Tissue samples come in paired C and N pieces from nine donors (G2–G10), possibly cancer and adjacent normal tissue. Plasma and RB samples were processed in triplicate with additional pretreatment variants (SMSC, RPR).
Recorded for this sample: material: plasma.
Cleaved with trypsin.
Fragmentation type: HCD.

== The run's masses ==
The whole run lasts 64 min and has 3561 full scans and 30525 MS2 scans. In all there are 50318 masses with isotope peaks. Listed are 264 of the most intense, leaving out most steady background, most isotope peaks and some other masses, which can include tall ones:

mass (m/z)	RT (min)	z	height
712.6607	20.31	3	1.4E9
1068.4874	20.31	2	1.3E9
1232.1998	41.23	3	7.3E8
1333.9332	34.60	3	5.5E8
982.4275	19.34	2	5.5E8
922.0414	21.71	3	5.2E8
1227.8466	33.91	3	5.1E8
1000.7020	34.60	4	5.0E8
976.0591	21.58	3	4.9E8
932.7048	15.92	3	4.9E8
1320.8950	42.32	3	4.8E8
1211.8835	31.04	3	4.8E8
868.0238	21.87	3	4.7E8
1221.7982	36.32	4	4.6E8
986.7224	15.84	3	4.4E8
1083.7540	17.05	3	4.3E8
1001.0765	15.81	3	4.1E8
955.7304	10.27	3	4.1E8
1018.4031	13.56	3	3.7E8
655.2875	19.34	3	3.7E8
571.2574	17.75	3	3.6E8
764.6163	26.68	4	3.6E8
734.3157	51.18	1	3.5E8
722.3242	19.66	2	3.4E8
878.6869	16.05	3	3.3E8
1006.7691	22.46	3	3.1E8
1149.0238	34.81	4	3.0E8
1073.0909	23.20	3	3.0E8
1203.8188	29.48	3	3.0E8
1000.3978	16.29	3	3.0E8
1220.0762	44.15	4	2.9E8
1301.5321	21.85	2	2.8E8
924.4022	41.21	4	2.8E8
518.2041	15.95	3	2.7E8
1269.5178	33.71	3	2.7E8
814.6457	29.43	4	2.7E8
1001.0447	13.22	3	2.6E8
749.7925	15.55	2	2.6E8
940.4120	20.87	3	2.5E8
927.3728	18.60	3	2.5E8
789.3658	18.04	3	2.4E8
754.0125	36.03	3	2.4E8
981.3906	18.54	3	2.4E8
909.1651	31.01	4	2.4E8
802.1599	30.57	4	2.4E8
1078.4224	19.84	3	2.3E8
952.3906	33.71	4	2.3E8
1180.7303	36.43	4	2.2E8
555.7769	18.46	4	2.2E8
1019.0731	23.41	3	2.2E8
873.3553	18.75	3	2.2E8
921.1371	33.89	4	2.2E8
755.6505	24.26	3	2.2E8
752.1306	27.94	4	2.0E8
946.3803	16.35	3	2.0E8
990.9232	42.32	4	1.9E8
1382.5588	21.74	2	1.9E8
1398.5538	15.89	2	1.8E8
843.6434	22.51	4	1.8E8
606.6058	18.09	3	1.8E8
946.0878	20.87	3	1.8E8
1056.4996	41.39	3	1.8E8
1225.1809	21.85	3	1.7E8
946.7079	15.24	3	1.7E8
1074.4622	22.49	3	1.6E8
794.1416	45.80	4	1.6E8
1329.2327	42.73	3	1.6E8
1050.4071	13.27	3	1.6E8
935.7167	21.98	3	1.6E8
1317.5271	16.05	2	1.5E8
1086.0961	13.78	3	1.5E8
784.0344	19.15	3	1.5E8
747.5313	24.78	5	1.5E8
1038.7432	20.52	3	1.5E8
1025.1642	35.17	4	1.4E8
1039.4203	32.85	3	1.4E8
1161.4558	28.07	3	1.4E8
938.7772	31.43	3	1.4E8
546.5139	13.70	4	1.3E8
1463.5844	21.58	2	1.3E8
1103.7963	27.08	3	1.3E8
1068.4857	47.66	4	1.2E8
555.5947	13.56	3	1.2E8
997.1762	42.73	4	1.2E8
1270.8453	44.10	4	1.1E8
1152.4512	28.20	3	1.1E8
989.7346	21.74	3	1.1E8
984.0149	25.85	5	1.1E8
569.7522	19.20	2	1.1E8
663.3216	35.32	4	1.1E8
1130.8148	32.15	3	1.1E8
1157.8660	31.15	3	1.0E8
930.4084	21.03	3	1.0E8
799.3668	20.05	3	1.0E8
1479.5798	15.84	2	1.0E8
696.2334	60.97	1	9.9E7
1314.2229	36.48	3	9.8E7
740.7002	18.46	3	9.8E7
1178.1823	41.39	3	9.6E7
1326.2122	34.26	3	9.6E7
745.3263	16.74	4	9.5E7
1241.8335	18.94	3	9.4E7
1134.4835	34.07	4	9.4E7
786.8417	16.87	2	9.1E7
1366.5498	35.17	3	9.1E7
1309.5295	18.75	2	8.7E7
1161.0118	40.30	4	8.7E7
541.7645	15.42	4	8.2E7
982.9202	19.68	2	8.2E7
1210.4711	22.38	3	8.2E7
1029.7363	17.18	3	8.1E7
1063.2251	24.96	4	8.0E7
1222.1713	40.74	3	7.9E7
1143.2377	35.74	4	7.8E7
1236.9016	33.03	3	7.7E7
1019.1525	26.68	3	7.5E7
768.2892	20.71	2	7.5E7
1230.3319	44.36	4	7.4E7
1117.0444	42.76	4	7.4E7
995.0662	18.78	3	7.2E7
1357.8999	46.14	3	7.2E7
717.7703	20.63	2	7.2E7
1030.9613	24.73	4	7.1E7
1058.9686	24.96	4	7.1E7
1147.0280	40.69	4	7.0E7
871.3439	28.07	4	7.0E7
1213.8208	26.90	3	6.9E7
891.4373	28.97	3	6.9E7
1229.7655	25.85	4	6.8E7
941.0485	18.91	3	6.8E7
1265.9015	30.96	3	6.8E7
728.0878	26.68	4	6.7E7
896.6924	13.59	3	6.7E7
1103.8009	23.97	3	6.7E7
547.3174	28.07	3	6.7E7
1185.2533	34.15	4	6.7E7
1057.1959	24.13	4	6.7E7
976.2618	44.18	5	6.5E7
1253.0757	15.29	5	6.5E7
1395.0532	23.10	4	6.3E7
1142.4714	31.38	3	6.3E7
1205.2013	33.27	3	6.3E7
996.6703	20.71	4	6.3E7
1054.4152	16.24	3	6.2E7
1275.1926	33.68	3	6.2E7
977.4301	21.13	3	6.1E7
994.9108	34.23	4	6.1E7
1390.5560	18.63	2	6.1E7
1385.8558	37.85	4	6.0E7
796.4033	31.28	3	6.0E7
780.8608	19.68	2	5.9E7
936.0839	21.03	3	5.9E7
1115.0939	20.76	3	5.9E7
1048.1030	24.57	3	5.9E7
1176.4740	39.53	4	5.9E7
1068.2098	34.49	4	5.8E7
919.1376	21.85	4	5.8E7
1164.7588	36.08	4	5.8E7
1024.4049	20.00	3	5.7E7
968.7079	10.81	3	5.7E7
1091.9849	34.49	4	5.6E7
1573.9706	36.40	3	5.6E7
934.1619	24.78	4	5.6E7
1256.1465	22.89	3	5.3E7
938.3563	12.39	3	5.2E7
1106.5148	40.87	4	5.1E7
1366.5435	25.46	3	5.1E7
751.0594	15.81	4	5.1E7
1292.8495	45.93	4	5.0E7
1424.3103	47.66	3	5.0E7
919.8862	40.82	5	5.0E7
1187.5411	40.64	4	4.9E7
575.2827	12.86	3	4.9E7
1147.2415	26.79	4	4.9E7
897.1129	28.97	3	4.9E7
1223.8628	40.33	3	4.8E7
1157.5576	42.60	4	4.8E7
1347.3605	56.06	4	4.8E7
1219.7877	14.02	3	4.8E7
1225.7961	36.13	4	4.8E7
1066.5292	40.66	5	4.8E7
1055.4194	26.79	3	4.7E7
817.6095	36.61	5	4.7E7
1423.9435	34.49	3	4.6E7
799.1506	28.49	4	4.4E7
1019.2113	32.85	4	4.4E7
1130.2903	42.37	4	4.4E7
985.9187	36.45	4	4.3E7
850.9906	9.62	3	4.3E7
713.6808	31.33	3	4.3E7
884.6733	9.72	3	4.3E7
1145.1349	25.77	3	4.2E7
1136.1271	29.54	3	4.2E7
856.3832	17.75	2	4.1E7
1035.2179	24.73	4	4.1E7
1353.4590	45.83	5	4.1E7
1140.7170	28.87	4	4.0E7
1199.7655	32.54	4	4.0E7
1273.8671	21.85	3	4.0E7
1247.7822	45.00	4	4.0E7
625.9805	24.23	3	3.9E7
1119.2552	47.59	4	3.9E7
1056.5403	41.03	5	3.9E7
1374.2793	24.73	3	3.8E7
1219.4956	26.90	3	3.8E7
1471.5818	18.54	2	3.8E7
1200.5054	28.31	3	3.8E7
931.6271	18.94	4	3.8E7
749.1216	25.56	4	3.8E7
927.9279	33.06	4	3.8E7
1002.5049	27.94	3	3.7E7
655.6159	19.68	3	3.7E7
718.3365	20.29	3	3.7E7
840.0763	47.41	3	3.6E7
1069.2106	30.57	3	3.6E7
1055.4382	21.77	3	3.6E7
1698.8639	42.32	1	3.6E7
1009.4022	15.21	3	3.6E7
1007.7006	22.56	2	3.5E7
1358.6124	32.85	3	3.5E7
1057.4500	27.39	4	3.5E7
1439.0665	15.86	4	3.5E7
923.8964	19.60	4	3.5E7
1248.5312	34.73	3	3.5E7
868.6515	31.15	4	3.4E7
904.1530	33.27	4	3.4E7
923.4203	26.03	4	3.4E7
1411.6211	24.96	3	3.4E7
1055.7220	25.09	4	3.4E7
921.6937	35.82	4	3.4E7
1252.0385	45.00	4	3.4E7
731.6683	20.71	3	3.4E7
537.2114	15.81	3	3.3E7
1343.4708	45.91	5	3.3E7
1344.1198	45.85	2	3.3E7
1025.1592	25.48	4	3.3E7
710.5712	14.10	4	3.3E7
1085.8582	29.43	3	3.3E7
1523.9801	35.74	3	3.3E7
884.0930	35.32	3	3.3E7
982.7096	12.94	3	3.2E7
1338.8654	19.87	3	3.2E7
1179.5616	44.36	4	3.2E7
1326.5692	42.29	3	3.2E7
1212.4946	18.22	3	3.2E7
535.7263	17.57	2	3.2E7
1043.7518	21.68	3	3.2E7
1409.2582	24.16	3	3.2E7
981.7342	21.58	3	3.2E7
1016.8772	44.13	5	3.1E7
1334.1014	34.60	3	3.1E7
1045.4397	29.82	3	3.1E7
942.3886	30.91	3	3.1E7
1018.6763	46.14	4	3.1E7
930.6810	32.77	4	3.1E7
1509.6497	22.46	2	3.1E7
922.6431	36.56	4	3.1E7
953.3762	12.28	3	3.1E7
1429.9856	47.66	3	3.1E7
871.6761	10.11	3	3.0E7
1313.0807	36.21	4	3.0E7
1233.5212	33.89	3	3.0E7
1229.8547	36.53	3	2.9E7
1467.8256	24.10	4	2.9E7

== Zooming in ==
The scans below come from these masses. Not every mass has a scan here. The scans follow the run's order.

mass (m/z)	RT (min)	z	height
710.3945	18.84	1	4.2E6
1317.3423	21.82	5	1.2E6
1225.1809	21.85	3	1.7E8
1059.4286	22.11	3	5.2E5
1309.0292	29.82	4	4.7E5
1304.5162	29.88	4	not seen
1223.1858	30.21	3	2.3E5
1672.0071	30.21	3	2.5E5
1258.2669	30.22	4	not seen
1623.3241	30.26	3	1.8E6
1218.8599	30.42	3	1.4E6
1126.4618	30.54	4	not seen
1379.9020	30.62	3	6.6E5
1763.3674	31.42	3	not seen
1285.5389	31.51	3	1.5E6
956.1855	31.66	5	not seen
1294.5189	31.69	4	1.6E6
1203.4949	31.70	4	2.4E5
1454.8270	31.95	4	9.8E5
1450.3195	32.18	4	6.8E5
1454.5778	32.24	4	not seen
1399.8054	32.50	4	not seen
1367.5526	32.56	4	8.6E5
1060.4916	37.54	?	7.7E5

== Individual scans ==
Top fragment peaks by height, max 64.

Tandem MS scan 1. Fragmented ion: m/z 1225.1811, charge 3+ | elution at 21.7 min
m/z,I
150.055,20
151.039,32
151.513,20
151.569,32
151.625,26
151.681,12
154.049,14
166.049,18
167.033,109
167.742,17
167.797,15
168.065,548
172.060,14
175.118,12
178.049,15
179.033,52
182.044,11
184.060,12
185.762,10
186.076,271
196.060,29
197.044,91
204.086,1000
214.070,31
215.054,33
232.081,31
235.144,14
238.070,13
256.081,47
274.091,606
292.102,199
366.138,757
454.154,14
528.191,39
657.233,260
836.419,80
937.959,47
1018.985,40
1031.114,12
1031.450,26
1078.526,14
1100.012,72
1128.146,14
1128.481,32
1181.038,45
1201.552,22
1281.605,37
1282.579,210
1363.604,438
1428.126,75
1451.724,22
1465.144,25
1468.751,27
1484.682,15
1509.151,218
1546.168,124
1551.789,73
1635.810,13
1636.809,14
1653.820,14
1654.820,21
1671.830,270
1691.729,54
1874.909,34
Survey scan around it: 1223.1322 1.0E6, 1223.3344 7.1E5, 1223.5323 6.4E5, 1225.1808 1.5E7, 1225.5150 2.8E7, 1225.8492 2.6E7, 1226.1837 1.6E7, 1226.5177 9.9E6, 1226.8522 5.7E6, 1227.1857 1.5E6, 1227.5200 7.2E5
What each peak is: -
Match: none found

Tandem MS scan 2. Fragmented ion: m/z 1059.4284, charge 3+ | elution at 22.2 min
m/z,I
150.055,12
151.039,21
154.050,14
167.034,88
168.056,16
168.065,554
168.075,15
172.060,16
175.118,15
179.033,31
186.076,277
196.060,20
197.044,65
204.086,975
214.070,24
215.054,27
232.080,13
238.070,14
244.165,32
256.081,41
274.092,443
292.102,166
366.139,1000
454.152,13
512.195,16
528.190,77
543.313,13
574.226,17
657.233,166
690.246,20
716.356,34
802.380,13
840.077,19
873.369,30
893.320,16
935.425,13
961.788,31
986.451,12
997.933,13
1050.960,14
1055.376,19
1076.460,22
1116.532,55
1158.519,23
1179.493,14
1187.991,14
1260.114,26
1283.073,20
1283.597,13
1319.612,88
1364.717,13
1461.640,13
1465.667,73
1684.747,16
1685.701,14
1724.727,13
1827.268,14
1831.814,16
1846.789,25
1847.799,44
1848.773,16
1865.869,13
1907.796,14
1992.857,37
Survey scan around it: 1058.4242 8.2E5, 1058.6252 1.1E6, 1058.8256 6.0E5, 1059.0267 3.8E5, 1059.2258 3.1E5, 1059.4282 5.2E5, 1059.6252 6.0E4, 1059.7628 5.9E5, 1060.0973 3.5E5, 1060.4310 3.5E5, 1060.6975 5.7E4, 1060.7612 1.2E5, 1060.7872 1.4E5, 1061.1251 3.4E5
What each peak is: y2 +PK at 244.165 | y5 +LAD at 543.313 | b5 at 574.226 | b8 +LAD at 873.369 | HexNAc-2H2O at 168.065 | HexNAc-H2O at 186.076 | HexNAc at 204.086 | NeuAc-H2O at 274.092 | NeuAc at 292.102 | HexHexNAc at 366.139 | HexHexNAcFuc at 512.195 | Hex2HexNAc at 528.190 | HexHexNAcNeuAc at 657.233 | Y0 at 1116.532 | Y1 at 1319.612 | Y1+Fuc at 1465.667 | Y3 at 1684.747 | Y4 at 1846.789 | Y4 iso1 at 1847.799
Match: N[Glycan:HexNAc4Hex5Fuc1NeuAc1]EC[Carbamidomethyl]GILADPK [0.90]

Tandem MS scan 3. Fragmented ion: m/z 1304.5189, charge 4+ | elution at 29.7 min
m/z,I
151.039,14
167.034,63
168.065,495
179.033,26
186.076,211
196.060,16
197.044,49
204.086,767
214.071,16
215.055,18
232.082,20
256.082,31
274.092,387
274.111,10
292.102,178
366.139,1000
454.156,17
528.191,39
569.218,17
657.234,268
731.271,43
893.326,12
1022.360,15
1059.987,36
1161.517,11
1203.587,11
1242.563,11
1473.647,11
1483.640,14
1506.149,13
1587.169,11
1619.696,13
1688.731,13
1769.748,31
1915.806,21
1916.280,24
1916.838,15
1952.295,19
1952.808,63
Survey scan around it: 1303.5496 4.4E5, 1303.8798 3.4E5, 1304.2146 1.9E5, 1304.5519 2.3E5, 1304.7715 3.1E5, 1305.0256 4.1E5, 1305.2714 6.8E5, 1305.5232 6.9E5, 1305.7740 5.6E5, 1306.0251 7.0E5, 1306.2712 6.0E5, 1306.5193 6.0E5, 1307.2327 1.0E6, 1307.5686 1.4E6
What each peak is: -
Match: unassigned

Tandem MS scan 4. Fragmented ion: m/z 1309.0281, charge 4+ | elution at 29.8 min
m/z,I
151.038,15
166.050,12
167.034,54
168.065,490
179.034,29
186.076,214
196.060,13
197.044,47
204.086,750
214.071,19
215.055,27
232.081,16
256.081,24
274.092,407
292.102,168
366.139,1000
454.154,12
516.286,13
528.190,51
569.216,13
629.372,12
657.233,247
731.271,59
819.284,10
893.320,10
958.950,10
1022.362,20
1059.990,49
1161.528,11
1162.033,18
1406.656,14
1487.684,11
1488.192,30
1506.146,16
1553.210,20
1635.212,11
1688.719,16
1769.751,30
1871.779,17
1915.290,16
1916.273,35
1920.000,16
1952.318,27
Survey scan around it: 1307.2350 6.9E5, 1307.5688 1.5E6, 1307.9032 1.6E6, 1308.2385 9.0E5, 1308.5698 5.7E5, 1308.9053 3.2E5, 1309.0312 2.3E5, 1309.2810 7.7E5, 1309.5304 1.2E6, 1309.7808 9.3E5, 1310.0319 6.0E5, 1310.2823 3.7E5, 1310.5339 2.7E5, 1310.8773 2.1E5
What each peak is: -
Match: no peptide assigned

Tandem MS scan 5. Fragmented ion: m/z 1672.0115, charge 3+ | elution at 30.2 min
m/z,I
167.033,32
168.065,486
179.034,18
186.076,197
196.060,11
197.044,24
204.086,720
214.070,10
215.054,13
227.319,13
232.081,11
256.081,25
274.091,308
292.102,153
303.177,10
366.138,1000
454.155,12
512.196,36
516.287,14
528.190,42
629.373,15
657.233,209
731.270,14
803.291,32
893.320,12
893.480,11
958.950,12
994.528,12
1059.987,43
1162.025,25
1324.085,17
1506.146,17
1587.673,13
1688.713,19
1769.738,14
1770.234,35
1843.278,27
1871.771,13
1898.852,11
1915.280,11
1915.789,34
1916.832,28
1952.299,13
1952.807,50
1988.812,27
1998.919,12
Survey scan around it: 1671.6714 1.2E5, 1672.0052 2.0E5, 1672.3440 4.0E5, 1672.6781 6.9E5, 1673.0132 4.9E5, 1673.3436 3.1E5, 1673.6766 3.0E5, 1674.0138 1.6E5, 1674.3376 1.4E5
What each peak is: -
Match: no reliable match

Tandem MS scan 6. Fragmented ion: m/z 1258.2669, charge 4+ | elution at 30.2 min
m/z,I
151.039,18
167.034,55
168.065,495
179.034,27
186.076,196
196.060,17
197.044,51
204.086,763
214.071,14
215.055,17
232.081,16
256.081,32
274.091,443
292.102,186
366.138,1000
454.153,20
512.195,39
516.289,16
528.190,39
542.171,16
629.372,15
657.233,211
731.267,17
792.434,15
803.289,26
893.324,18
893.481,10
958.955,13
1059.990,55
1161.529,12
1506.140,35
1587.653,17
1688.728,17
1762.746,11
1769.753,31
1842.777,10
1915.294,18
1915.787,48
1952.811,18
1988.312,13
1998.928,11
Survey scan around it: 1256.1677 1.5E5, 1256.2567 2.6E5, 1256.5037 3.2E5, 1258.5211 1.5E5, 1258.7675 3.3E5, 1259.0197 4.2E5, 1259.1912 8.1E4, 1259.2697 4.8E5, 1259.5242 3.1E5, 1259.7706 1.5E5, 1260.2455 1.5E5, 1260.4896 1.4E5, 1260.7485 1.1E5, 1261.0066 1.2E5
What each peak is: y4 at 516.289 | y5 +L at 629.372 | y6 +Y at 792.434 | y7 +T at 893.481 | HexNAc-2H2O at 168.065 | HexNAc-H2O at 186.076 | HexNAc at 204.086 | NeuAc-H2O at 274.091 | NeuAc at 292.102 | HexHexNAc at 366.138 | HexHexNAcFuc at 512.195 | Hex2HexNAc at 528.190 | HexHexNAcNeuAc at 657.233 | Y1^2+ at 1059.990 | Y2^2+ at 1161.529
Match: QDQC[Carbamidomethyl]IYNTTYLNVQR plus an N-glycan near 3114 Da; its composition is open [0.90]

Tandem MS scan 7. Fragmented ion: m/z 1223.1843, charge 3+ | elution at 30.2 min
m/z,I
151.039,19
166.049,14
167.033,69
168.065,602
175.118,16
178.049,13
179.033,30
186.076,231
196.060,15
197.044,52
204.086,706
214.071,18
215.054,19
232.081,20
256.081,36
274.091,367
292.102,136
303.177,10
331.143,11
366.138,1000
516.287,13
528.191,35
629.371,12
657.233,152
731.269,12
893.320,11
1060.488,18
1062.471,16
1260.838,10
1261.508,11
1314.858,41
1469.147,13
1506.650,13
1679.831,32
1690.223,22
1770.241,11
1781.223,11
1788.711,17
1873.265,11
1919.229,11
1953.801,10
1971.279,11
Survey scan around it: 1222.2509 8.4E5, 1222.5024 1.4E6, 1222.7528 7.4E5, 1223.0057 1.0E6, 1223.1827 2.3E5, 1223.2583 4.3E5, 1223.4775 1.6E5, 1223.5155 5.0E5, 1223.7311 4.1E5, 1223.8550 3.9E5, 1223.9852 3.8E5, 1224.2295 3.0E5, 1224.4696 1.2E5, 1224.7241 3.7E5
What each peak is: -
Match: no peptide assigned

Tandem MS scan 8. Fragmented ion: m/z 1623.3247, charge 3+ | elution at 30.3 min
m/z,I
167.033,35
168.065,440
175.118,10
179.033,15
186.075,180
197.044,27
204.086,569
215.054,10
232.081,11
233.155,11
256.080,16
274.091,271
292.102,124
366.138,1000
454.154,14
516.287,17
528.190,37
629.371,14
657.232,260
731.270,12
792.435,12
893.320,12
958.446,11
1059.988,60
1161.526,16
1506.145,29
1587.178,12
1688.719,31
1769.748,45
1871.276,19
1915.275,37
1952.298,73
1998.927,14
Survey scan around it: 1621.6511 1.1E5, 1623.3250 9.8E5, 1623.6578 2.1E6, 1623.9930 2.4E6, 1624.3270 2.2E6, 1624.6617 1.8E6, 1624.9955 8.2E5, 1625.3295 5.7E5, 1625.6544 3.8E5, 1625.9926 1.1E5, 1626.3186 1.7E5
What each peak is: y1 +R at 175.118 | y4 +NVQ at 516.287 | y5 +L at 629.371 | y6 +Y at 792.435 | HexNAc-2H2O at 168.065 | HexNAc-H2O at 186.075 | HexNAc at 204.086 | NeuAc-H2O at 274.091 | NeuAc at 292.102 | HexHexNAc at 366.138 | Hex2HexNAc at 528.190 | HexHexNAcNeuAc at 657.232 | Y0^2+ at 958.446 | Y1^2+ at 1059.988 | Y2^2+ at 1161.526
Match: QDQC[Carbamidomethyl]IYNTTYLNVQR carrying about 2952 Da of N-glycan of unsettled composition [0.90]

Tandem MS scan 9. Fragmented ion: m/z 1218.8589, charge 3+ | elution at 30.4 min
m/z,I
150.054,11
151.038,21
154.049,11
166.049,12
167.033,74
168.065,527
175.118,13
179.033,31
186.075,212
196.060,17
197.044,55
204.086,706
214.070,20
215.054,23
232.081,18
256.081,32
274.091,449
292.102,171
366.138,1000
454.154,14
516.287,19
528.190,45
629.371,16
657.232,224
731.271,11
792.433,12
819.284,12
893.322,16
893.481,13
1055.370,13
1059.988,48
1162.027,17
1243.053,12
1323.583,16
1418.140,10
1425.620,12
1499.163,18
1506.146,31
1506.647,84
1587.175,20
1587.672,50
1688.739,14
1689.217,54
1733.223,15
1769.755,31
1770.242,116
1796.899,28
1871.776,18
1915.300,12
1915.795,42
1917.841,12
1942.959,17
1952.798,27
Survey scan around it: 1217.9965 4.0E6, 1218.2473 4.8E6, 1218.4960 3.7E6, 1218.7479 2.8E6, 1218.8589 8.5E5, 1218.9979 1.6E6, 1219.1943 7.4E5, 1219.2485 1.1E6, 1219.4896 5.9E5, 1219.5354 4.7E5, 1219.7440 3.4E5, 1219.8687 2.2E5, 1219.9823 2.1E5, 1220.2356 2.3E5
What each peak is: y1 +R at 175.118 | y4 +NVQ at 516.287 | y5 +L at 629.371 | y6 +Y at 792.433 | y7 +T at 893.481 | HexNAc-2H2O at 168.065 | HexNAc-H2O at 186.075 | HexNAc at 204.086 | HexHexNAc at 366.138 | Hex2HexNAc at 528.190 | Y1^2+ at 1059.988 | Y4^2+ at 1323.583
Match: QDQC[Carbamidomethyl]IYNTTYLNVQR carrying about 1737 Da of N-glycan of unsettled composition, taking the precursor as the M+2 isotope peak [0.90]

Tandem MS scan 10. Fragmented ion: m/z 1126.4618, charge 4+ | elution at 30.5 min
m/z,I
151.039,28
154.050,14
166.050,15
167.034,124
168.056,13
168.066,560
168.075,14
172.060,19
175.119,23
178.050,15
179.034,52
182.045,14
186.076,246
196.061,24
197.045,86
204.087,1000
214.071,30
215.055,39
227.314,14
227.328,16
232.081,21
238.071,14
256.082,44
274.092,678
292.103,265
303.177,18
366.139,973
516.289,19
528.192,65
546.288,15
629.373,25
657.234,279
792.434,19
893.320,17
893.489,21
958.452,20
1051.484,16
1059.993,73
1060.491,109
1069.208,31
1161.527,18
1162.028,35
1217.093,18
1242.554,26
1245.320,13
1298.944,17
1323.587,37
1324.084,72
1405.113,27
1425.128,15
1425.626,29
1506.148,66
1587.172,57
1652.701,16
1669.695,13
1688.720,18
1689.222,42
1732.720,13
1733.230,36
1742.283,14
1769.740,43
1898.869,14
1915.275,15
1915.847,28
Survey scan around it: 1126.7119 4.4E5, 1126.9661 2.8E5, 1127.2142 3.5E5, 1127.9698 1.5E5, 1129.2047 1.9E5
What each peak is: y1 +R at 175.119 | y2 +Q at 303.177 | y4 +NV at 516.289 | y5 +L at 629.373 | y6 +Y at 792.434 | y7 +T at 893.489 | HexNAc-2H2O at 168.066 | HexNAc-H2O at 186.076 | HexNAc at 204.087 | NeuAc-H2O at 274.092 | NeuAc at 292.103 | HexHexNAc at 366.139 | Hex2HexNAc at 528.192 | HexHexNAcNeuAc at 657.234 | Y0^2+ at 958.452 | Y1^2+ at 1059.993 | Y2^2+ at 1161.527 | Y3^2+ at 1242.554 | Y4^2+ at 1323.587 | Y1^2+ iso1 at 1060.491 | Y2^2+ iso1 at 1162.028 | Y4^2+ iso1 at 1324.084
Match: QDQC[Carbamidomethyl]IYNTTYLNVQR with an N-glycan of about 2587 Da, composition not settled [0.90]

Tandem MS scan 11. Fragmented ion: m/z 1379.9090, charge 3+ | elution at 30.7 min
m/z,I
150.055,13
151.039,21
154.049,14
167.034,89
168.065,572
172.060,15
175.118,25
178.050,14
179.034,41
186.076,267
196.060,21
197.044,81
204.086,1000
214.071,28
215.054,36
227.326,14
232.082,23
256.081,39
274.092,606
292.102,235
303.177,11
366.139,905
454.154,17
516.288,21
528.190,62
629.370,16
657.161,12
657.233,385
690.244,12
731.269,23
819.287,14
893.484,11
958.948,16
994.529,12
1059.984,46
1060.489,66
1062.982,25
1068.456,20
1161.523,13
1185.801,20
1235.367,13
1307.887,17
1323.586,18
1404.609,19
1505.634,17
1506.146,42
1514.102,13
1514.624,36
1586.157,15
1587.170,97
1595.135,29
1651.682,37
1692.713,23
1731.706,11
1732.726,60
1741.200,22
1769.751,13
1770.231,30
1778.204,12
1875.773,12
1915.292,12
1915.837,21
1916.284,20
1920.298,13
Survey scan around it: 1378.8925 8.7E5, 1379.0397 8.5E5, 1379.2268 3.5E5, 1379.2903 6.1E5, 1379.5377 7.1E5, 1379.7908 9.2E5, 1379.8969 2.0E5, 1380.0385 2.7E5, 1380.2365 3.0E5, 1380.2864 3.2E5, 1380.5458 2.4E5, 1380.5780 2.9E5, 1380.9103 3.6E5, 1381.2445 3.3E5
What each peak is: y1 +R at 175.118 | y2 +Q at 303.177 | y4 +NV at 516.288 | y5 +L at 629.370 | y7 +TY at 893.484 | y8 +T at 994.529 | HexNAc-2H2O at 168.065 | HexNAc-H2O at 186.076 | HexNAc at 204.086 | NeuAc-H2O at 274.092 | NeuAc at 292.102 | HexHexNAc at 366.139 | Hex2HexNAc at 528.190 | HexHexNAcNeuAc at 657.233 | Y1^2+ at 1059.984 | Y2^2+ at 1161.523 | Y4^2+ at 1323.586 | Y5^2+ at 1404.609 | Y1^2+ iso1 at 1060.489
Match: QDQC[Carbamidomethyl]IYNTTYLNVQR carrying about 2222 Da of N-glycan of unsettled composition [0.90]

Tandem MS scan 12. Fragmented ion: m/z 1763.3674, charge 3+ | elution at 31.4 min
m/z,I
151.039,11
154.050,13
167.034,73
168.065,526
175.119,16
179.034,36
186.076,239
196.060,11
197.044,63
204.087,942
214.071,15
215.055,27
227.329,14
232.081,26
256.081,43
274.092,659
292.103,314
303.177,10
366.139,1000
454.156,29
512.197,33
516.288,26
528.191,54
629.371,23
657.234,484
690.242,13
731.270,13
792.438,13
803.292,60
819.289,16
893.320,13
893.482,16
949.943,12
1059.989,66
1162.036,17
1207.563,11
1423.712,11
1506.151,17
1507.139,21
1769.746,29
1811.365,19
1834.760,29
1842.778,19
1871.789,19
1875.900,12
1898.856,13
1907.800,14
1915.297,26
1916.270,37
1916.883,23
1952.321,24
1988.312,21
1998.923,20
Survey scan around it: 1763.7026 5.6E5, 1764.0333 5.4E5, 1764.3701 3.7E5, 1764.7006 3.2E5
What each peak is: -
Match: unidentified

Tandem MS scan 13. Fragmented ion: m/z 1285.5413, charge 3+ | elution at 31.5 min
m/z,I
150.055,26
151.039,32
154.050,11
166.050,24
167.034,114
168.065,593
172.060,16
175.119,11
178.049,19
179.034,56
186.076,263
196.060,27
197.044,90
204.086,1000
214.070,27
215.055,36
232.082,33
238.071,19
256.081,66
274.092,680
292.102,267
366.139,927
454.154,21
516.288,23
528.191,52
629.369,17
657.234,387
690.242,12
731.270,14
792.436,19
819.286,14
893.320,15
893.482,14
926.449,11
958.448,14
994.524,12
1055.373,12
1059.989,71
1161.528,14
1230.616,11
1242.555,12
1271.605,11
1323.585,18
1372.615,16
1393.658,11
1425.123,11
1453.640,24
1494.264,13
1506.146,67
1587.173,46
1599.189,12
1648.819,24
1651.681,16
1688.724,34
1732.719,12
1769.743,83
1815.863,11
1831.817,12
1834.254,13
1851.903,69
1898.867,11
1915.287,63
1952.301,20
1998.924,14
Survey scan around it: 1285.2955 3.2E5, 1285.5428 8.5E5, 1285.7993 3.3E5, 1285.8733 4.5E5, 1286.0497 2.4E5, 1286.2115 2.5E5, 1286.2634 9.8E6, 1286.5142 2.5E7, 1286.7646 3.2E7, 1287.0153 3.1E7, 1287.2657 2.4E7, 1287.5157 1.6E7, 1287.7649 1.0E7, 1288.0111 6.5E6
What each peak is: y1 +R at 175.119 | y4 +NVQ at 516.288 | y5 +L at 629.369 | y6 +Y at 792.436 | y7 +T at 893.482 | y8 +T at 994.524 | HexNAc-2H2O at 168.065 | HexNAc-H2O at 186.076 | HexNAc at 204.086 | NeuAc-H2O at 274.092 | NeuAc at 292.102 | HexHexNAc at 366.139 | Hex2HexNAc at 528.191 | HexHexNAcNeuAc at 657.234 | Y0^2+ at 958.448 | Y1^2+ at 1059.989 | Y2^2+ at 1161.528 | Y3^2+ at 1242.555 | Y4^2+ at 1323.585
Match: QDQC[Carbamidomethyl]IYNTTYLNVQR, glycosylated (about 1939 Da of glycan, composition uncertain) [0.90]

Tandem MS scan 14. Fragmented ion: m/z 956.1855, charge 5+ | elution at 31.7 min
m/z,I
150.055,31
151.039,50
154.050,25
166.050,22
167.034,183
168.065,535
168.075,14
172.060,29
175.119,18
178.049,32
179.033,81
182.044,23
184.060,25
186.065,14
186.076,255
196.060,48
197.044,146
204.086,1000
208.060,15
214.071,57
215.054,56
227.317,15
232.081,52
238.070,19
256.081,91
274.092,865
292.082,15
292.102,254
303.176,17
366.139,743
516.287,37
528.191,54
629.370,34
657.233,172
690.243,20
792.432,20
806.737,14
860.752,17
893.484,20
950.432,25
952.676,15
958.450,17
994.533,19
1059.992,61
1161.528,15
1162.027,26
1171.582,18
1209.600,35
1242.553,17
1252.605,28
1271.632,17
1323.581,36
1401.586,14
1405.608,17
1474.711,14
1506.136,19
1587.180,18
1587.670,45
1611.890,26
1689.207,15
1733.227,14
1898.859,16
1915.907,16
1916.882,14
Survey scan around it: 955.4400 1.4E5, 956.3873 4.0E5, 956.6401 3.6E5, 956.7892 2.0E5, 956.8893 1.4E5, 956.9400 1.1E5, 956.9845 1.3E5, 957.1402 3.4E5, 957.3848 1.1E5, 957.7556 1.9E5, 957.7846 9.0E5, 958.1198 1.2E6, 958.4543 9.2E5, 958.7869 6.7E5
What each peak is: y1 +R at 175.119 | y2 +Q at 303.176 | y4 +NV at 516.287 | y5 +L at 629.370 | y6 +Y at 792.432 | y7 +T at 893.484 | y8 +T at 994.533 | y10 +YN at 1271.632 | HexNAc-2H2O at 168.065 | HexNAc-H2O at 186.076 | HexNAc at 204.086 | NeuAc-H2O at 274.092 | NeuAc at 292.102 | HexHexNAc at 366.139 | Hex2HexNAc at 528.191 | HexHexNAcNeuAc at 657.233 | Y0^2+ at 958.450 | Y1^2+ at 1059.992 | Y2^2+ at 1161.528 | Y3^2+ at 1242.553 | Y4^2+ at 1323.581 | Y0 at 1915.907 | Y2^2+ iso1 at 1162.027
Match: QDQC[Carbamidomethyl]IYN[Glycan:HexNAc5Hex6NeuAc3]TTYLNVQR [0.90]

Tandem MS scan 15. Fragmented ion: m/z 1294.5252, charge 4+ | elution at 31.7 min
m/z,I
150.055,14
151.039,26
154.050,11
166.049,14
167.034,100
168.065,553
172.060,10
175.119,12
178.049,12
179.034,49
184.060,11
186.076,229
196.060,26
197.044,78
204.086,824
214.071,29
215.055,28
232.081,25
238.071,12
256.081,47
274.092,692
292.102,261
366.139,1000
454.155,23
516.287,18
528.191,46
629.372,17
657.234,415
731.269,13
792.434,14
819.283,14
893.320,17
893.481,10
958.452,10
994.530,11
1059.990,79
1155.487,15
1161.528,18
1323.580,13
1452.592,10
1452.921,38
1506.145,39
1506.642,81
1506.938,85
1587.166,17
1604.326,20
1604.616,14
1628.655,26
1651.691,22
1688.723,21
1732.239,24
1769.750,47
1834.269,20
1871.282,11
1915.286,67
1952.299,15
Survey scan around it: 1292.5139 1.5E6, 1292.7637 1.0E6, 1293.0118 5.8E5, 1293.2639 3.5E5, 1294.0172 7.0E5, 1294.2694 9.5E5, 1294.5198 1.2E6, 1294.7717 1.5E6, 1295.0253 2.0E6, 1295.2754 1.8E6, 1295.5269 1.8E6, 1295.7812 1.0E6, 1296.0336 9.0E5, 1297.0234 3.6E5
What each peak is: y1 +R at 175.119 | y4 +NVQ at 516.287 | y5 +L at 629.372 | y6 +Y at 792.434 | y7 +T at 893.481 | y8 +T at 994.530 | HexNAc-2H2O at 168.065 | HexNAc-H2O at 186.076 | HexNAc at 204.086 | NeuAc-H2O at 274.092 | NeuAc at 292.102 | HexHexNAc at 366.139 | Hex2HexNAc at 528.191 | HexHexNAcNeuAc at 657.234 | Y0^2+ at 958.452 | Y1^2+ at 1059.990 | Y2^2+ at 1161.528 | Y4^2+ at 1323.580
Match: QDQC[Carbamidomethyl]IYNTTYLNVQR carrying about 3259 Da of N-glycan of unsettled composition [0.90]

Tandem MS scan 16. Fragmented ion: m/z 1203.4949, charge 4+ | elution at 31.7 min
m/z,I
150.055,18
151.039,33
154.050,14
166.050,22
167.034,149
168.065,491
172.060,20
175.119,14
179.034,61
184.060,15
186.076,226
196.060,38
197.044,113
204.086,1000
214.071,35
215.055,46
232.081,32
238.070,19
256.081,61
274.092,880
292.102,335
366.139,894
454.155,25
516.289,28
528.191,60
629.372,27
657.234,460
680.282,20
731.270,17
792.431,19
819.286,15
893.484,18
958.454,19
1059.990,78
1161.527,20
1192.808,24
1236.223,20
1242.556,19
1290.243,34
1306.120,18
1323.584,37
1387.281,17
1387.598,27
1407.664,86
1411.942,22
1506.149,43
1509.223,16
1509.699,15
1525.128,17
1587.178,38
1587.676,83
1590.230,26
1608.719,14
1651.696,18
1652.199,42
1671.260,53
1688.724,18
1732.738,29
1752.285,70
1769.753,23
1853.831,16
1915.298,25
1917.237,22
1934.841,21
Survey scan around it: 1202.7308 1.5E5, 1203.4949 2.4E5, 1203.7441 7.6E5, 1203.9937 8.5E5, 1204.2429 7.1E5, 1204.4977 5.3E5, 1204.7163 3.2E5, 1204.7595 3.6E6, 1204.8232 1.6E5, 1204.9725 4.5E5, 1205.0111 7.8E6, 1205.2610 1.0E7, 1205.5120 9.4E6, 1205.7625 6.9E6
What each peak is: y1 +R at 175.119 | y4 +NVQ at 516.289 | y5 +L at 629.372 | y6 +Y at 792.431 | y7 +T at 893.484 | HexNAc-2H2O at 168.065 | HexNAc-H2O at 186.076 | HexNAc at 204.086 | NeuAc-H2O at 274.092 | NeuAc at 292.102 | HexHexNAc at 366.139 | Hex2HexNAc at 528.191 | HexHexNAcNeuAc at 657.234 | Y0^2+ at 958.454 | Y1^2+ at 1059.990 | Y2^2+ at 1161.527 | Y3^2+ at 1242.556 | Y4^2+ at 1323.584
Match: QDQC[Carbamidomethyl]IYNTTYLNVQR with an N-glycan of about 2895 Da, composition not settled [0.90]

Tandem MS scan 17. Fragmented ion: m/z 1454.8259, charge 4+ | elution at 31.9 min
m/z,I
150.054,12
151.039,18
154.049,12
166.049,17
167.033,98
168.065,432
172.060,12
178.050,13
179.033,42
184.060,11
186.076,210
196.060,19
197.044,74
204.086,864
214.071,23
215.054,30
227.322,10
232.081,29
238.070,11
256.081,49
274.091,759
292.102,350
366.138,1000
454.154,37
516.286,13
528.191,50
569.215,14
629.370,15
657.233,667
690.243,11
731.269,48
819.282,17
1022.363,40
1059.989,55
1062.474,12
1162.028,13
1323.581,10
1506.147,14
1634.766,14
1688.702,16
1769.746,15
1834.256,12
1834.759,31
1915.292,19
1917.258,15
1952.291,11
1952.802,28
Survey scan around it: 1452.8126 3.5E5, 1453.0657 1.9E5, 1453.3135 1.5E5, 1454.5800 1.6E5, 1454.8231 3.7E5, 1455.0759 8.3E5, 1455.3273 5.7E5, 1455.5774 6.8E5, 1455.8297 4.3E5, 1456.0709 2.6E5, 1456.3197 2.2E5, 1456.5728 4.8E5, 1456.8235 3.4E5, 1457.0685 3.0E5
What each peak is: -
Match: no confident match

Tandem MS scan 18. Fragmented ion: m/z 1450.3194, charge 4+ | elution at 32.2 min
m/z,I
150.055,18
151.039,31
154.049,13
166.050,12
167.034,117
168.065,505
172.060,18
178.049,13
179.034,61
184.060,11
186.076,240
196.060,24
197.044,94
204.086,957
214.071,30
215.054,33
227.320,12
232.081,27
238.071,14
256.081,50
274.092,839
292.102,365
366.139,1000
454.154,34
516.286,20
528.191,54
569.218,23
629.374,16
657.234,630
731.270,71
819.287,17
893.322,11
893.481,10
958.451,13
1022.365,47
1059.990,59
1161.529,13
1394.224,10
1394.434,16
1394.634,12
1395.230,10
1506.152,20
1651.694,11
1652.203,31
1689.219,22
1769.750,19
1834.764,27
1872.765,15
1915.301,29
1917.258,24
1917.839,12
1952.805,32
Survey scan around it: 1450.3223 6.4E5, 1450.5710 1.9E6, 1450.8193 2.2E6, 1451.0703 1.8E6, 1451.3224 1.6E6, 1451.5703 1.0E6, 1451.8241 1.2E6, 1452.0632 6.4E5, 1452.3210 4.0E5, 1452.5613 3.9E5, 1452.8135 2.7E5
What each peak is: y4 at 516.286 | y5 +L at 629.374 | y7 +TY at 893.481 | HexNAc-2H2O at 168.065 | HexNAc-H2O at 186.076 | HexNAc at 204.086 | NeuAc-H2O at 274.092 | NeuAc at 292.102 | HexHexNAc at 366.139 | Hex2HexNAc at 528.191 | HexHexNAcNeuAc at 657.234 | Y0^2+ at 958.451 | Y1^2+ at 1059.990 | Y2^2+ at 1161.529
Match: QDQC[Carbamidomethyl]IYNTTYLNVQR carrying about 3882 Da of N-glycan of unsettled composition [0.90]

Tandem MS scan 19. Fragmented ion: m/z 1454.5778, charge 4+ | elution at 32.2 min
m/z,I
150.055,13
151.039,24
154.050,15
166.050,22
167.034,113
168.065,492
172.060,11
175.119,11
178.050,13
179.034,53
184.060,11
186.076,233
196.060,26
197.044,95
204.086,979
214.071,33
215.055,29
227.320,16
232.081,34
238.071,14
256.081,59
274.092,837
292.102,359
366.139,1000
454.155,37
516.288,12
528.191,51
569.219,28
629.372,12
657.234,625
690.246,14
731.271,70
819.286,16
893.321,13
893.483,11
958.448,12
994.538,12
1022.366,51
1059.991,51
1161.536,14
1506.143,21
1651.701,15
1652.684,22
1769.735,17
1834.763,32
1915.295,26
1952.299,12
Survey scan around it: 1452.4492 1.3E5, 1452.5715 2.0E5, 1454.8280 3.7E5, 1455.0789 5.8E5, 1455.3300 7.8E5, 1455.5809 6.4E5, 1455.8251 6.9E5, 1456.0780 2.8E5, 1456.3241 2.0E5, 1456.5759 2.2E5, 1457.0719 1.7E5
What each peak is: y1 +R at 175.119 | y4 +NVQ at 516.288 | y5 +L at 629.372 | y7 +TY at 893.483 | y8 +T at 994.538 | HexNAc-2H2O at 168.065 | HexNAc-H2O at 186.076 | HexNAc at 204.086 | NeuAc-H2O at 274.092 | NeuAc at 292.102 | HexHexNAc at 366.139 | Hex2HexNAc at 528.191 | HexHexNAcNeuAc at 657.234 | Y0^2+ at 958.448 | Y1^2+ at 1059.991 | Y2^2+ at 1161.536
Match: QDQC[Carbamidomethyl]IYNTTYLNVQR carrying about 3899 Da of N-glycan of unsettled composition [0.90]

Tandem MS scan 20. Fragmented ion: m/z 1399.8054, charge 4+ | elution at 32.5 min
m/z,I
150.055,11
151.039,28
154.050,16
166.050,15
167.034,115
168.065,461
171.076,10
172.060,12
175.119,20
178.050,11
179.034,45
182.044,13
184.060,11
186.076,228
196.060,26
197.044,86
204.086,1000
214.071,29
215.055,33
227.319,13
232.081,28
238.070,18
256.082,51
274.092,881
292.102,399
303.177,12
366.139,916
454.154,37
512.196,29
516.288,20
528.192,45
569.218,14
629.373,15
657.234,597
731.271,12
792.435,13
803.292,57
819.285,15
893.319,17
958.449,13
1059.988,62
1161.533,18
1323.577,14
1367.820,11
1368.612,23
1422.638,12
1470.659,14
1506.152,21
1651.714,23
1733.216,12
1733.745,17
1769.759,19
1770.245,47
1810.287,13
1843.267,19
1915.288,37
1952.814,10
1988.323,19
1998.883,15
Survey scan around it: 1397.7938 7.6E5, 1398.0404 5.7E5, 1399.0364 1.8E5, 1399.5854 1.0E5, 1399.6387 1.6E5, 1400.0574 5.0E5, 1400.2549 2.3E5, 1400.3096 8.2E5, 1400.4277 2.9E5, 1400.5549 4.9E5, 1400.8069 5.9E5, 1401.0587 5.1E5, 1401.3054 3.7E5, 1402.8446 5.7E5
What each peak is: y1 +R at 175.119 | y2 +Q at 303.177 | y4 +NV at 516.288 | y5 +L at 629.373 | y6 +Y at 792.435 | HexNAc-2H2O at 168.065 | HexNAc-H2O at 186.076 | HexNAc at 204.086 | NeuAc-H2O at 274.092 | NeuAc at 292.102 | HexHexNAc at 366.139 | HexHexNAcFuc at 512.196 | Hex2HexNAc at 528.192 | HexHexNAcNeuAc at 657.234 | Y0^2+ at 958.449 | Y1^2+ at 1059.988 | Y2^2+ at 1161.533 | Y4^2+ at 1323.577
Match: QDQC[Carbamidomethyl]IYNTTYLNVQR carrying about 3680 Da of N-glycan of unsettled composition [0.90]

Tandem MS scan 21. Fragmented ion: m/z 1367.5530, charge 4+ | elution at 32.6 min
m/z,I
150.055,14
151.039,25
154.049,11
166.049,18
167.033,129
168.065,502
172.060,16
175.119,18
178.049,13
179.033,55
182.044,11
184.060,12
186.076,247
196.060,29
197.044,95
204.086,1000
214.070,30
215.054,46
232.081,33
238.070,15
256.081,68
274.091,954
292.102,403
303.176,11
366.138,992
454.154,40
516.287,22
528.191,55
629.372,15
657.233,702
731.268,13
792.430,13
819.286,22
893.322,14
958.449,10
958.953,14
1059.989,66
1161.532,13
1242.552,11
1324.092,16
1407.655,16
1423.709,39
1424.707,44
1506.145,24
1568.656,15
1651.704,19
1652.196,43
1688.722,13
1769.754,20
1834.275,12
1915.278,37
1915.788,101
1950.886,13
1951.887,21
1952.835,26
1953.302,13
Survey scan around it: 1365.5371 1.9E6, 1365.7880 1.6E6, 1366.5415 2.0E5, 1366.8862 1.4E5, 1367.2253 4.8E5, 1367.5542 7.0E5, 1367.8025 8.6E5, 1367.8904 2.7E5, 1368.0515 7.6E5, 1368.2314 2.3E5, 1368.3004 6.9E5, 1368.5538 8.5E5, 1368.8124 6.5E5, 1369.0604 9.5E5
What each peak is: y1 +R at 175.119 | y2 +Q at 303.176 | y4 +NV at 516.287 | y5 +L at 629.372 | y6 +Y at 792.430 | HexNAc-2H2O at 168.065 | HexNAc-H2O at 186.076 | HexNAc at 204.086 | NeuAc-H2O at 274.091 | NeuAc at 292.102 | HexHexNAc at 366.138 | Hex2HexNAc at 528.191 | HexHexNAcNeuAc at 657.233 | Y0^2+ at 958.449 | Y1^2+ at 1059.989 | Y2^2+ at 1161.532 | Y3^2+ at 1242.552 | Y0^2+ iso1 at 958.953
Match: QDQC[Carbamidomethyl]IYNTTYLNVQR plus an N-glycan near 3551 Da; its composition is open [0.90]

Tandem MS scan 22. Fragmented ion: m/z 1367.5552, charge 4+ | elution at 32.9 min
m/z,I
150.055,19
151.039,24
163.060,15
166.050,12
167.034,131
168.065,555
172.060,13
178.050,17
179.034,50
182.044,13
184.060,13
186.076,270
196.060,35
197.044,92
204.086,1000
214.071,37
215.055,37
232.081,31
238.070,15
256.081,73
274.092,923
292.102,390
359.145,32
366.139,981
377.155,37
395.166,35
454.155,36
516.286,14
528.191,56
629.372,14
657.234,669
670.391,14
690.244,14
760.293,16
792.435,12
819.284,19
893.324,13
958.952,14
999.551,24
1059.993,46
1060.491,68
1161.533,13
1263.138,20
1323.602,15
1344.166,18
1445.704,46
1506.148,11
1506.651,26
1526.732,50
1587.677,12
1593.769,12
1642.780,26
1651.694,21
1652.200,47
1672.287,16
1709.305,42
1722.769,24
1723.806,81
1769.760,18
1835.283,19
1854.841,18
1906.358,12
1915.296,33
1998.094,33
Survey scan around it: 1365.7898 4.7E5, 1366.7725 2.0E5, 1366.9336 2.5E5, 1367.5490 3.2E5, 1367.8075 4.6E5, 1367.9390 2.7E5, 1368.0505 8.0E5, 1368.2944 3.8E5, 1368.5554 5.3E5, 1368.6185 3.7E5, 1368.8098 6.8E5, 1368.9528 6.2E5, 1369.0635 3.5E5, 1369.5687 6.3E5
What each peak is: y4 at 516.286 | y5 +L at 629.372 | y6 +Y at 792.435 | y12-H2O at 1526.732 | b14-H2O at 1723.806 | HexNAc-2H2O at 168.065 | HexNAc-H2O at 186.076 | HexNAc at 204.086 | NeuAc-H2O at 274.092 | NeuAc at 292.102 | HexHexNAc at 366.139 | Hex2HexNAc at 528.191 | HexHexNAcNeuAc at 657.234 | Y1^2+ at 1059.993 | Y2^2+ at 1161.533 | Y4^2+ at 1323.602 | Y1^2+ iso1 at 1060.491
Match: QDQC[Carbamidomethyl]IYNTTYLNVQR with an N-glycan of about 3551 Da, composition not settled [0.90]

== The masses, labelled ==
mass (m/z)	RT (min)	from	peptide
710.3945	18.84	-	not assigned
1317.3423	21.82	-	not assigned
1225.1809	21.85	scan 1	not assigned
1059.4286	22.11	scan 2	N[Glycan:HexNAc4Hex5Fuc1NeuAc1]EC[Carbamidomethyl]GILADPK
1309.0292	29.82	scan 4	not assigned
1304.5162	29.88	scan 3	not assigned
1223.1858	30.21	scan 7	not assigned
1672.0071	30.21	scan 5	not assigned
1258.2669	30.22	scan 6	QDQC[Carbamidomethyl]IYNTTYLNVQR, glycosylated (about 3114 Da of glycan, composition uncertain)
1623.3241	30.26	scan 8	QDQC[Carbamidomethyl]IYNTTYLNVQR carrying about 2952 Da of N-glycan of unsettled composition
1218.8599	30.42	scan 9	QDQC[Carbamidomethyl]IYNTTYLNVQR with an N-glycan of about 1737 Da, composition not settled, taking the precursor as the M+2 isotope peak
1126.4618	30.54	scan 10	QDQC[Carbamidomethyl]IYNTTYLNVQR plus an N-glycan near 2587 Da; its composition is open
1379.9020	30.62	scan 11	QDQC[Carbamidomethyl]IYNTTYLNVQR, glycosylated (about 2222 Da of glycan, composition uncertain)
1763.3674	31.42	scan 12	not assigned
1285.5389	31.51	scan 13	QDQC[Carbamidomethyl]IYNTTYLNVQR carrying about 1939 Da of N-glycan of unsettled composition
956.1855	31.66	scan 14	QDQC[Carbamidomethyl]IYN[Glycan:HexNAc5Hex6NeuAc3]TTYLNVQR
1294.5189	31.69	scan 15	QDQC[Carbamidomethyl]IYNTTYLNVQR plus an N-glycan near 3259 Da; its composition is open
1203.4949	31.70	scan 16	QDQC[Carbamidomethyl]IYNTTYLNVQR carrying about 2895 Da of N-glycan of unsettled composition
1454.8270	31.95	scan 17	not assigned
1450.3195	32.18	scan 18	QDQC[Carbamidomethyl]IYNTTYLNVQR with an N-glycan of about 3882 Da, composition not settled
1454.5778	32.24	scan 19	QDQC[Carbamidomethyl]IYNTTYLNVQR carrying about 3899 Da of N-glycan of unsettled composition
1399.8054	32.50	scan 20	QDQC[Carbamidomethyl]IYNTTYLNVQR, glycosylated (about 3680 Da of glycan, composition uncertain)
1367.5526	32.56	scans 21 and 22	QDQC[Carbamidomethyl]IYNTTYLNVQR, glycosylated (about 3551 Da of glycan, composition uncertain)
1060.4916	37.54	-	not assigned